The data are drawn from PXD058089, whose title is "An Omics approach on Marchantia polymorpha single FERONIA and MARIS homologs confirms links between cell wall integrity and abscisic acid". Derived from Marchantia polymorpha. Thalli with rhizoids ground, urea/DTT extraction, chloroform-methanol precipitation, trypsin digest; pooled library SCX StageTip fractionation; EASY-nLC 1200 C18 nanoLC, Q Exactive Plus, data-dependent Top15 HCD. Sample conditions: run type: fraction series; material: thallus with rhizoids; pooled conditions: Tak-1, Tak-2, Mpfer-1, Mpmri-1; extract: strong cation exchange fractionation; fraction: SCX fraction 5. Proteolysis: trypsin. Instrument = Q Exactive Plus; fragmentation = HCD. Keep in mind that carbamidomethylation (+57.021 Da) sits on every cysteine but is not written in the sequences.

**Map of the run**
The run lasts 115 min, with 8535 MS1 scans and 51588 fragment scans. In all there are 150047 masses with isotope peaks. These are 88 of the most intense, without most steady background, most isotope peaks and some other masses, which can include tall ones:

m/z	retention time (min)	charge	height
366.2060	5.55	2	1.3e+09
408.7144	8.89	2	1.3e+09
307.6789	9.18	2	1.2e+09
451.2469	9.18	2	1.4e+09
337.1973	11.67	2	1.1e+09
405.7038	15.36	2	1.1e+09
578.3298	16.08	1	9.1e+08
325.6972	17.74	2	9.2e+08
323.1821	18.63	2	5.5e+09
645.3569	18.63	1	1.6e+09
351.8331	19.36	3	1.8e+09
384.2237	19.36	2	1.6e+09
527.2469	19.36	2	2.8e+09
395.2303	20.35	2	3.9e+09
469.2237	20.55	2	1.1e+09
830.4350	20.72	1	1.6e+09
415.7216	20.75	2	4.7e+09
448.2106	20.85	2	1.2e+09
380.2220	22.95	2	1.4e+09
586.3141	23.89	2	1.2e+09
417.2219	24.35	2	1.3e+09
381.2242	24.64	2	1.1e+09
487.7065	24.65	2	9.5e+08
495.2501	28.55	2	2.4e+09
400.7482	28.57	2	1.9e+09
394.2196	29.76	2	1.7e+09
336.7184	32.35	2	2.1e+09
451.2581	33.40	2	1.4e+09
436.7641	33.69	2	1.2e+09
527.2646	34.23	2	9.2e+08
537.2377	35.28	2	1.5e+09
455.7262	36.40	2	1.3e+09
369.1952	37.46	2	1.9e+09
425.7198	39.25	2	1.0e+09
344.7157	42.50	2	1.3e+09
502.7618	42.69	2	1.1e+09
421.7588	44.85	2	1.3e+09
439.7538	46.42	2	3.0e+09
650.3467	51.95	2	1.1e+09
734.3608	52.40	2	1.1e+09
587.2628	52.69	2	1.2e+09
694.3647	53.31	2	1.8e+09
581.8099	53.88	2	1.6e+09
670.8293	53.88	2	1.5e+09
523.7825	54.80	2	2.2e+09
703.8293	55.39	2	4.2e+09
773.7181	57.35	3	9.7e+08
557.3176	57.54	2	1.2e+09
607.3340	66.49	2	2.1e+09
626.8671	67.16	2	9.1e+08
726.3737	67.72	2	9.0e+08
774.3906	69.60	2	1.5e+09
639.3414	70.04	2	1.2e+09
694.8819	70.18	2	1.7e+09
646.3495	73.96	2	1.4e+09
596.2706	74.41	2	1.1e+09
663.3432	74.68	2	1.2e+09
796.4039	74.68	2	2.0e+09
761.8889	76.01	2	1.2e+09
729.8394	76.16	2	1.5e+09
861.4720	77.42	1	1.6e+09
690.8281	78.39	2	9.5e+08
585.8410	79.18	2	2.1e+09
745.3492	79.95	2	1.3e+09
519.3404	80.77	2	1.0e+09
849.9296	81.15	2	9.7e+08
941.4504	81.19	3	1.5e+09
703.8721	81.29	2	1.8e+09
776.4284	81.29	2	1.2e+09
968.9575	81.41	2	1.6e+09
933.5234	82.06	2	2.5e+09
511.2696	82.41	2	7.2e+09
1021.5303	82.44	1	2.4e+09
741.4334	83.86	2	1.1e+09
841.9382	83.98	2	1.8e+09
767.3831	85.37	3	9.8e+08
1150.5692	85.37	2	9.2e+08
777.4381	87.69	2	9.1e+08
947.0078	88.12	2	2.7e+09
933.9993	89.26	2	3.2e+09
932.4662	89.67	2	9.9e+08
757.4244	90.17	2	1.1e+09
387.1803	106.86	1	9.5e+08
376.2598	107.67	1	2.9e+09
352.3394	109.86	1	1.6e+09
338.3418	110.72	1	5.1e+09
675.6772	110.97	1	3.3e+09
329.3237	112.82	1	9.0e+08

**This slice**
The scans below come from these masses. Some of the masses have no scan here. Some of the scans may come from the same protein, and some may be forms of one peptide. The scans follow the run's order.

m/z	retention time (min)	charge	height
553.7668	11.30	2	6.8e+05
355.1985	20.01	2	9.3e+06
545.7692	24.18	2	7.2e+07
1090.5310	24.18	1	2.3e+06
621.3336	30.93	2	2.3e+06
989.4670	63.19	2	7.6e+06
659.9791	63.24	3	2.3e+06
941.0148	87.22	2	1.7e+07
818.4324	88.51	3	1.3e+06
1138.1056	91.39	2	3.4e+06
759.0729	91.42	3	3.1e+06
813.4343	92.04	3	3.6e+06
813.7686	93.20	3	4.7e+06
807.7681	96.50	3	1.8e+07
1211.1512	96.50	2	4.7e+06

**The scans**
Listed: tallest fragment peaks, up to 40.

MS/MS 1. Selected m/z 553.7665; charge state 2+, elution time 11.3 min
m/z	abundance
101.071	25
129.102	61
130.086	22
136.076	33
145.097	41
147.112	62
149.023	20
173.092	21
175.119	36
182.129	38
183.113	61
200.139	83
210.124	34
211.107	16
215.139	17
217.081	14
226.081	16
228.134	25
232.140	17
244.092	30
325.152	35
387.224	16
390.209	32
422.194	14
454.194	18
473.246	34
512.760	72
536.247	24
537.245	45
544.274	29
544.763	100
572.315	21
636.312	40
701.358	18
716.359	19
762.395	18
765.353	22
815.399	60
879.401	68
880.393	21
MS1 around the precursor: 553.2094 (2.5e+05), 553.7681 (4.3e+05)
Candidates, best first: {"QVNEVM(ox)QSR": "very high, 99%"}
Protein: Endopeptidase Clp (AXG93_1793s1010, A0A176WHW8)
Matched peaks:
m/z 544.763: parent-H2O(2+)
m/z 200.139: a2
m/z 879.401: y7
m/z 815.399: y7-CH4SO
m/z 537.245: y4
m/z 636.312: y5
m/z 175.119: y1
m/z 325.152: b3-NH3
m/z 210.124: b2-H2O
m/z 473.246: y4-CH4SO
m/z 390.209: y3
m/z 244.092: int. NE
m/z 101.071: a1
m/z 228.134: b2
m/z 765.353: y6
m/z 572.315: y5-CH4SO
m/z 454.194: b4-NH3
m/z 701.358: y6-CH4SO
m/z 226.081: int. NE-H2O
m/z 211.107: b2-NH3

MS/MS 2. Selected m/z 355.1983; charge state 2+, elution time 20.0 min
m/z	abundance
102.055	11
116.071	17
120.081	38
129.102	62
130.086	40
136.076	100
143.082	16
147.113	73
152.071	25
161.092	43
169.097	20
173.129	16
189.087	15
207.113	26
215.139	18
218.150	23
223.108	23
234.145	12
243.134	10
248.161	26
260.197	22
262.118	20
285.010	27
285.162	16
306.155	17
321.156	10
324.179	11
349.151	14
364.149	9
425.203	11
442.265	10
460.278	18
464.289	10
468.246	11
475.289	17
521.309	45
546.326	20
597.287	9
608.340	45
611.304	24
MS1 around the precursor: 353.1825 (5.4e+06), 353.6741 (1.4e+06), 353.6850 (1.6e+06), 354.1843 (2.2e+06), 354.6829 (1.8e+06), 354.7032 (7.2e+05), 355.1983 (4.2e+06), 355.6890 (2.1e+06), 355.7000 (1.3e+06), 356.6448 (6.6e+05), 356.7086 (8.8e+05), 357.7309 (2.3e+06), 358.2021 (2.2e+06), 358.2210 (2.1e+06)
Candidates, best first: {"TSGGFIK": "very high, 99%"}
Protein: a variant or close relative of Endopeptidase Clp (AXG93_1793s1010, A0A176WHW8)
Matched peaks:
m/z 147.113: y1
m/z 129.102: y1-H2O
m/z 521.309: y5
m/z 608.340: y6
m/z 161.092: a2
m/z 130.086: y1-NH3
m/z 120.081: Imm-F
m/z 260.197: y2
m/z 262.118: int. GGF
m/z 189.087: b2
m/z 349.151: int. SGGF
m/z 464.289: y4

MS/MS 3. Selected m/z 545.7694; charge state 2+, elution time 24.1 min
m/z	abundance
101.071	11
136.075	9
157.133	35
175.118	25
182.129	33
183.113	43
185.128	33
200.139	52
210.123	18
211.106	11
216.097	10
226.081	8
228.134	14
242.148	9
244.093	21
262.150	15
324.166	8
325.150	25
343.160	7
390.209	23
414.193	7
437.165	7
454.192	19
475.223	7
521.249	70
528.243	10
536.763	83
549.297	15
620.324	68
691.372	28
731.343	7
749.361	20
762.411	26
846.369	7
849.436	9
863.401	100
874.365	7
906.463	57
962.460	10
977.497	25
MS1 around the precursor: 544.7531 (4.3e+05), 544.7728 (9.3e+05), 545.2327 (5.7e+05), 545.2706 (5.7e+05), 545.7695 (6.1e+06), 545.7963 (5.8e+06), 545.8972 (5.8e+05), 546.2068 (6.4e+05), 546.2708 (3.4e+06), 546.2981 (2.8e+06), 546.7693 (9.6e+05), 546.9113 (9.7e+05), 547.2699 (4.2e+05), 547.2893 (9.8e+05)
Relative to scan 1, the neutral mass is about 15.99 Da lighter. The peaks in common include that scan's b2, y1 and y3. Moved by the same mass: scan 1's y4 to 521.249, y6 to 749.361, y7 to 863.401.
Candidates, best first: {"QVNEVMQSR": "very high, 99%"}
Protein: Endopeptidase Clp (AXG93_1793s1010, A0A176WHW8)
Matched peaks:
m/z 863.401: y7
m/z 536.763: parent-H2O(2+)
m/z 521.249: y4
m/z 200.139: a2
m/z 175.118: y1
m/z 325.150: b3-NH3
m/z 390.209: y3
m/z 244.093: int. NE
m/z 749.361: y6
m/z 454.192: b4-NH3
m/z 210.123: b2-H2O
m/z 262.150: y2
m/z 228.134: b2
m/z 211.106: b2-NH3
m/z 101.071: a1
m/z 216.097: int. QS
m/z 324.166: b3-H2O
m/z 226.081: int. NE-H2O
m/z 846.369: y7-NH3
m/z 731.343: y6-H2O
m/z 343.160: int. VNE
Looks chimeric with: IAGSAAATATTR, 2+, precursor 545.80. Ions: b2 185.128, b3 242.148, y5 549.297, y7 691.372, y8 762.411, y9 849.436, y10 906.463, y11 977.497

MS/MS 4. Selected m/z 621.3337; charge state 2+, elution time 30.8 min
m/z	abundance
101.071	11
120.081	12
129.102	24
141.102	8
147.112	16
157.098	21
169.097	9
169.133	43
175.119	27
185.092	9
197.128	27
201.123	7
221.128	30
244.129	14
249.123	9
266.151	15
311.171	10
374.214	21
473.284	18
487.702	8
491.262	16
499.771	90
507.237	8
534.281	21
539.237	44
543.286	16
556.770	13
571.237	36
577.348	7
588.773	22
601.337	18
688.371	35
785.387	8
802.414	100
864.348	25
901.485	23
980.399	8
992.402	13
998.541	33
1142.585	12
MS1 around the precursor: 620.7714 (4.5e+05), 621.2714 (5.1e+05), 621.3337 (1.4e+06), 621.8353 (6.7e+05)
Candidates, best first: {"VGSPVNSQVAQR": "very high, 99%"}
Protein: Endopeptidase Clp (AXG93_1793s1010, A0A176WHW8)
Matched peaks:
m/z 802.414: y7
m/z 499.771: y9(2+)
m/z 169.133: int. PV-CO
m/z 688.371: y6
m/z 998.541: y9
m/z 175.119: y1
m/z 197.128: int. PV
m/z 129.102: a2
m/z 901.485: y8
m/z 157.098: b2
m/z 374.214: y3
m/z 534.281: y10-H2O(2+)
m/z 601.337: y5
m/z 473.284: y4
m/z 543.286: y10(2+)
m/z 491.262: y9-NH3(2+)
m/z 244.129: b3
m/z 1142.585: y11
m/z 101.071: Imm-Q
m/z 311.171: int. PVN
m/z 185.092: int. SP
m/z 785.387: y7-NH3

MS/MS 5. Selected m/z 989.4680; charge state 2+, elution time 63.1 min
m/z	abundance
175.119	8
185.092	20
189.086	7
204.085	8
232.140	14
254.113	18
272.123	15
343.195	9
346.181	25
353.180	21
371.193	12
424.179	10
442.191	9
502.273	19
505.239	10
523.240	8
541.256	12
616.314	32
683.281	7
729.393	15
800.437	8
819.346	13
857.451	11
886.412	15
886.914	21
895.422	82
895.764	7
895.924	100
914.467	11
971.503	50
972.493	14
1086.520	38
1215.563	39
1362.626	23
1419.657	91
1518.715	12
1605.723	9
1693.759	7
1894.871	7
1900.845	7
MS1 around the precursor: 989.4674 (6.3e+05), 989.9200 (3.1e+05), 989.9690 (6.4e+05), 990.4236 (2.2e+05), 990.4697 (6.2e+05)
Candidates, best first: {"STPSSVGFEDGGGAINGVNGR": "very high, 99%"}
Protein: Endopeptidase Clp (AXG93_1793s1010, A0A176WHW8)
Matched peaks:
m/z 895.924: y19(2+) 13C
m/z 1419.657: y15
m/z 895.422: y19(2+)
m/z 971.503: y11
m/z 1215.563: y13
m/z 1086.520: y12
m/z 616.314: y6
m/z 346.181: y3
m/z 1362.626: b15
m/z 886.914: y19-NH3(2+)
m/z 185.092: int. PS
m/z 502.273: y5
m/z 254.113: int. PSS-H2O
m/z 886.412: y19-H2O(2+)
m/z 729.393: y7
m/z 272.123: int. PSS
m/z 232.140: y2
m/z 541.256: b6-H2O
m/z 371.193: int. PSSV
m/z 1518.715: y16
m/z 857.451: y9
m/z 914.467: y10
m/z 1605.723: y17
m/z 442.191: b5-H2O
m/z 800.437: y8
m/z 175.119: y1
m/z 189.086: b2

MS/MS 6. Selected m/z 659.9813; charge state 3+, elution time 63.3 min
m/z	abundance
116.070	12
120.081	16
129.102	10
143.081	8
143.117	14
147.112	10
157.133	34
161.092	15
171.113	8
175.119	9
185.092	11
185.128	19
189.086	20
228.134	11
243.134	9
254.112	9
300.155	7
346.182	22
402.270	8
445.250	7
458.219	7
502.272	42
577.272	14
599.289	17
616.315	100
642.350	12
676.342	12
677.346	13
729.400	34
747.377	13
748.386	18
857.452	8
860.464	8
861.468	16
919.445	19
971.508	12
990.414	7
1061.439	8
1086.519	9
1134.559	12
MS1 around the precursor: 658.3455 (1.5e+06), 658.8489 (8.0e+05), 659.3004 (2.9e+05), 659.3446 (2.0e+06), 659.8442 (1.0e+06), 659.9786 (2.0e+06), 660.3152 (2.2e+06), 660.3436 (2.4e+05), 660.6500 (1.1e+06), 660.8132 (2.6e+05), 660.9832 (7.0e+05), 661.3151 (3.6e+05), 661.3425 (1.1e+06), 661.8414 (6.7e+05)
Same neutral mass as scan 5, in a different charge state and at about the same time. The peaks in common include scan 5's y1, y3, y5, y6, y7, y9, y11 and y12.
Candidates, best first: {"STPSSVGFEDGGGAINGVNGR": "very high, 99%"}
Protein: Endopeptidase Clp (AXG93_1793s1010, A0A176WHW8)
Matched peaks:
m/z 616.315: y6
m/z 502.272: y5
m/z 157.133: int. AI-CO
m/z 729.400: y7
m/z 346.182: y3
m/z 189.086: b2
m/z 185.128: int. AI
m/z 599.289: y6-NH3
m/z 120.081: Imm-F
m/z 161.092: a2
m/z 971.508: y11
m/z 228.134: int. IN
m/z 185.092: int. PS
m/z 175.119: y1
m/z 1086.519: y12
m/z 857.452: y9
m/z 445.250: y4

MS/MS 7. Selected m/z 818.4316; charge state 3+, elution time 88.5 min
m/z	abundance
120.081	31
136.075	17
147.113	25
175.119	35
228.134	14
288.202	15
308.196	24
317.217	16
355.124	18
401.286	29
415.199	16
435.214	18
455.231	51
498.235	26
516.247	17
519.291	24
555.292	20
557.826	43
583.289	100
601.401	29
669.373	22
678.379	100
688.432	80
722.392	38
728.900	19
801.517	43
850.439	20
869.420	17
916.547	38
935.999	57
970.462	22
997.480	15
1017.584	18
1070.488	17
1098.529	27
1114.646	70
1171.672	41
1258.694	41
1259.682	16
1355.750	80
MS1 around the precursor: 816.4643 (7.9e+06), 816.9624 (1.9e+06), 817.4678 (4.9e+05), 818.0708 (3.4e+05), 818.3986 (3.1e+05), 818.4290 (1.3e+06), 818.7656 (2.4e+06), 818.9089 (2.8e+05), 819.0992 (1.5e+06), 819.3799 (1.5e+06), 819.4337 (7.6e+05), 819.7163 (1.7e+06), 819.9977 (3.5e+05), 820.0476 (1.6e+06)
Candidates, best first: {"GAPPLM(ox)PAVM(ox)TPSGPTDLSTVLLR": "very high, 99%"}
Protein: Endopeptidase Clp (AXG93_1793s1010, A0A176WHW8)
Matched peaks:
m/z 678.379: y13(2+)
m/z 583.289: b6
m/z 1355.750: y13
m/z 688.432: y6
m/z 1114.646: y10
m/z 935.999: y18(2+)
m/z 455.231: int. PPLM(ox)
m/z 557.826: y10(2+)
m/z 801.517: y7
m/z 1171.672: y11
m/z 1258.694: y12
m/z 916.547: y8
m/z 175.119: y1
m/z 401.286: y3
m/z 601.401: y5
m/z 1098.529: b11
m/z 519.291: b6-CH4SO
m/z 308.196: int. PPL
m/z 669.373: y13-H2O(2+)
m/z 555.292: a6
m/z 850.439: b9
m/z 728.900: y14(2+)
m/z 1017.584: y9
m/z 516.247: int. PAVM(ox)T
m/z 415.199: int. M(ox)PAV
m/z 997.480: b10
m/z 288.202: y2

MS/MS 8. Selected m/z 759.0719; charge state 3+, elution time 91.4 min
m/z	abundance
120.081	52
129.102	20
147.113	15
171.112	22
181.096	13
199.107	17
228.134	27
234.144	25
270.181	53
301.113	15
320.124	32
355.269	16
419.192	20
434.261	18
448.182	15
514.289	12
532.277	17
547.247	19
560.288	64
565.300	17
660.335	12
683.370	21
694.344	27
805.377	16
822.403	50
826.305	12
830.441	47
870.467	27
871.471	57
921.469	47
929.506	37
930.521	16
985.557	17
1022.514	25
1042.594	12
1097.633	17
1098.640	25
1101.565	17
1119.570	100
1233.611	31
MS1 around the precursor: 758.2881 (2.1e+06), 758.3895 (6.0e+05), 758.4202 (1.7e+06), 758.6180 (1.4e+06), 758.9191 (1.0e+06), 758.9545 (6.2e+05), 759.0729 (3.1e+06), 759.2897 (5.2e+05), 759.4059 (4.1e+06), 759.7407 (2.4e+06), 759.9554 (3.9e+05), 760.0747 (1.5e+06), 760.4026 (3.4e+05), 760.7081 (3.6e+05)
Candidates, best first: {"VGLIDGQFVINPTVQEMSLSK": "very high, 99%"}
Protein: Endopeptidase Clp (AXG93_1793s1010, A0A176WHW8)
Matched peaks:
m/z 1119.570: y10
m/z 560.288: y10(2+)
m/z 270.181: b3
m/z 120.081: Imm-F
m/z 822.403: y7
m/z 830.441: b8
m/z 921.469: y8
m/z 929.506: b9
m/z 1233.611: y11
m/z 694.344: y6
m/z 228.134: int. IN
m/z 1022.514: y9
m/z 234.144: y2
m/z 171.112: int. GL
m/z 683.370: b7
m/z 129.102: a2
m/z 419.192: int. MSLS
m/z 434.261: y4
m/z 565.300: y5
m/z 1101.565: y10-H2O
m/z 199.107: int. PT
m/z 805.377: y7-NH3
m/z 448.182: int. DGQF
m/z 301.113: int. DGQ
m/z 147.113: y1
m/z 181.096: int. PT-H2O
m/z 1042.594: b10

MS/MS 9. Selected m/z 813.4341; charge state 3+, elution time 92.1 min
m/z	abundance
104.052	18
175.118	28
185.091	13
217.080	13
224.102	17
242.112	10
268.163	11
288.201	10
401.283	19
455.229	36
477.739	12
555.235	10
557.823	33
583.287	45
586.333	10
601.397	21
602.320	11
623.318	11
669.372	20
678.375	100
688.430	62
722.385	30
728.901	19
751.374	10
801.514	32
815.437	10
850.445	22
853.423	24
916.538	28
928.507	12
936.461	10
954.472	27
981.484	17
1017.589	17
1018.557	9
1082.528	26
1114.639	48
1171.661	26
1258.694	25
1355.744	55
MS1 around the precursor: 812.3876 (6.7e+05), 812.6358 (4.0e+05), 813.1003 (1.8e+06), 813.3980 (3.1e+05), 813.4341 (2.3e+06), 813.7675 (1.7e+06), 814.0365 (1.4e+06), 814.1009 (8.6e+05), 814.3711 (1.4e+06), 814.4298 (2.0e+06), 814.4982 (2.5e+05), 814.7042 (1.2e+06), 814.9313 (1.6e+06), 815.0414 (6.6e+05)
Candidates, best first: {"GAPPLM(ox)PAVMTPSGPTDLSTVLLR as its M+1 isotope": "moderate, 70%", "GAP(ox)PLMPAVMTPSGPTDLSTVLLR as its M+1 isotope": "very low, 25%"}
These differ only in where the modification sits.
Protein: Endopeptidase Clp (AXG93_1793s1010, A0A176WHW8)
Matched peaks, taking the likeliest candidate:
m/z 678.375: y13(2+)
m/z 688.430: y6
m/z 1355.744: y13
m/z 1114.639: y10
m/z 583.287: b6
m/z 455.229: int. PPLM(ox)
m/z 557.823: y10(2+)
m/z 801.514: y7
m/z 175.118: y1
m/z 916.538: y8
m/z 1082.528: b11
m/z 1171.661: y11
m/z 1258.694: y12
m/z 850.445: b9
m/z 601.397: y5
m/z 669.372: y13-H2O(2+)
m/z 728.901: y14(2+)
m/z 401.283: y3
m/z 104.052: Imm-M
m/z 1017.589: y9
m/z 981.484: b10
m/z 224.102: int. PSG-H2O
m/z 217.080: int. TD
m/z 185.091: int. PS
m/z 623.318: int. PPLM(ox)PA
m/z 268.163: int. PAV
m/z 288.201: y2
m/z 751.374: b8
m/z 555.235: int. PSGPTD
m/z 586.333: y11(2+)
m/z 242.112: int. PSG

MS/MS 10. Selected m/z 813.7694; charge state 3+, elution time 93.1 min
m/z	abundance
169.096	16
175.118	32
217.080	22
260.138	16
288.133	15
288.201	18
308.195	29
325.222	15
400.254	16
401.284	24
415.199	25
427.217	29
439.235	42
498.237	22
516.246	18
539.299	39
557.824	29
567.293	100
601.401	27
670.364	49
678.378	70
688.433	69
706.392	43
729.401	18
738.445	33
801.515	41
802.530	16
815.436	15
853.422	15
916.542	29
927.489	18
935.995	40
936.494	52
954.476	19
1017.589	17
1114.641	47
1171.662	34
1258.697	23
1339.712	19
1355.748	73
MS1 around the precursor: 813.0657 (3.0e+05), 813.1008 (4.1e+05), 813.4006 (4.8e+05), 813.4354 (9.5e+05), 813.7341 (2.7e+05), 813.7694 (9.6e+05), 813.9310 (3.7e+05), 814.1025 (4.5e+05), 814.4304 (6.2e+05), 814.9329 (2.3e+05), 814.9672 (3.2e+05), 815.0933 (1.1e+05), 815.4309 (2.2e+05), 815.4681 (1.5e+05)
Candidates, best first: {"GAPPLMPAVM(ox)TPSGPTDLSTVLLR as its M+2 isotope": "high, 95%"}
Protein: Endopeptidase Clp (AXG93_1793s1010, A0A176WHW8)
Matched peaks:
m/z 567.293: b6
m/z 1355.748: y13
m/z 678.378: y13(2+)
m/z 688.433: y6
m/z 936.494: y18(2+) 13C
m/z 1114.641: y10
m/z 439.235: int. PPLM
m/z 801.515: y7
m/z 935.995: y18(2+)
m/z 539.299: a6
m/z 1171.662: y11
m/z 175.118: y1
m/z 308.195: int. PPL
m/z 557.824: y10(2+)
m/z 916.542: y8
m/z 427.217: int. PTDL
m/z 601.401: y5
m/z 415.199: int. PAVM(ox)
m/z 401.284: y3
m/z 1258.697: y12
m/z 217.080: int. TD
m/z 288.201: y2
m/z 516.246: int. PAVM(ox)T
m/z 927.489: y18-NH3(2+)
m/z 1017.589: y9
m/z 169.096: int. AP

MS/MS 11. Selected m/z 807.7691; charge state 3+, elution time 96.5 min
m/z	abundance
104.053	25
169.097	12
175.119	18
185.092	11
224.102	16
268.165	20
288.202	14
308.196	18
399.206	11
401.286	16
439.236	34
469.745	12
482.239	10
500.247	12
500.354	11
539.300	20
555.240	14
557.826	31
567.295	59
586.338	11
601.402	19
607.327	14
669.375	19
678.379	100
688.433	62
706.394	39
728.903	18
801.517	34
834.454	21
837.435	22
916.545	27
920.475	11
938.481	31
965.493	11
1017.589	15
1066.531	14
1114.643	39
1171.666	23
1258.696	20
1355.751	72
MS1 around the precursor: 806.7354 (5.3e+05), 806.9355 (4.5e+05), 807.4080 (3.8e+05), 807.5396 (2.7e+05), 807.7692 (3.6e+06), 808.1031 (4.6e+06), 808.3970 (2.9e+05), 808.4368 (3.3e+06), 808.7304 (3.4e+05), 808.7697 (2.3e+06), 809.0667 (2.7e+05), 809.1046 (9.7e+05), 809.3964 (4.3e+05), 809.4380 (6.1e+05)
Against scan 7, the neutral mass is about 31.99 Da lighter. The peaks in common include that scan's y9, y10, y10(2+), y11, y12, y13, y13(2+) and y14(2+). Moved by the same mass: that scan's b10 to 965.493, b11 to 1066.531.
Candidates, best first: {"GAPPLMPAVMTPSGPTDLSTVLLR": "very high, 99%"}
Protein: Endopeptidase Clp (AXG93_1793s1010, A0A176WHW8)
Matched peaks:
m/z 678.379: y13(2+)
m/z 1355.751: y13
m/z 688.433: y6
m/z 567.295: b6
m/z 1114.643: y10
m/z 801.517: y7
m/z 439.236: int. PPLM
m/z 557.826: y10(2+)
m/z 916.545: y8
m/z 104.053: Imm-M
m/z 1171.666: y11
m/z 834.454: b9
m/z 268.165: int. PAV
m/z 539.300: a6
m/z 1258.696: y12
m/z 601.402: y5
m/z 669.375: y13-H2O(2+)
m/z 728.903: y14(2+)
m/z 175.119: y1
m/z 308.196: int. PPL
m/z 401.286: y3
m/z 1017.589: y9
m/z 1066.531: b11
m/z 288.202: y2
m/z 555.240: int. PSGPTD
m/z 607.327: int. PPLMPA
m/z 169.097: int. AP
m/z 500.354: y4
m/z 399.206: int. MPAV
m/z 965.493: b10
m/z 185.092: int. PS
m/z 586.338: y11(2+)

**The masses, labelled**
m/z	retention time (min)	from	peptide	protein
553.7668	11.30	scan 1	QVNEVM(ox)QSR	Endopeptidase Clp (A0A176WHW8)
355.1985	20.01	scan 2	TSGGFIK	a variant or close relative of Endopeptidase Clp (A0A176WHW8)
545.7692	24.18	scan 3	QVNEVMQSR	Endopeptidase Clp (A0A176WHW8)
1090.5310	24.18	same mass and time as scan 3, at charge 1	QVNEVMQSR	Endopeptidase Clp (A0A176WHW8)
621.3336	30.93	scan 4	VGSPVNSQVAQR	Endopeptidase Clp (A0A176WHW8)
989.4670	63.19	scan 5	STPSSVGFEDGGGAINGVNGR	Endopeptidase Clp (A0A176WHW8)
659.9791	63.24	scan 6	STPSSVGFEDGGGAINGVNGR	Endopeptidase Clp (A0A176WHW8)
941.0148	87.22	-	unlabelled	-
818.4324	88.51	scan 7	GAPPLM(ox)PAVM(ox)TPSGPTDLSTVLLR	Endopeptidase Clp (A0A176WHW8)
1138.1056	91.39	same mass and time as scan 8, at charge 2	VGLIDGQFVINPTVQEMSLSK	Endopeptidase Clp (A0A176WHW8)
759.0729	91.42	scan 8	VGLIDGQFVINPTVQEMSLSK	Endopeptidase Clp (A0A176WHW8)
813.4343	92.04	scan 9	GAPPLM(ox)PAVMTPSGPTDLSTVLLR as its M+1 isotope (site uncertain)	Endopeptidase Clp (A0A176WHW8)
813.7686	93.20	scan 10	GAPPLMPAVM(ox)TPSGPTDLSTVLLR as its M+2 isotope	Endopeptidase Clp (A0A176WHW8)
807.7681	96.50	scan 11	GAPPLMPAVMTPSGPTDLSTVLLR	Endopeptidase Clp (A0A176WHW8)
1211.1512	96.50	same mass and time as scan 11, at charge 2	GAPPLMPAVMTPSGPTDLSTVLLR	Endopeptidase Clp (A0A176WHW8)

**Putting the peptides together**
- Scans 1, 2, 3, 4, 5, 6, 7, 8, 9, 10 and 11: 6 peptides of Endopeptidase Clp (AXG93_1793s1010, A0A176WHW8) or of its close relatives.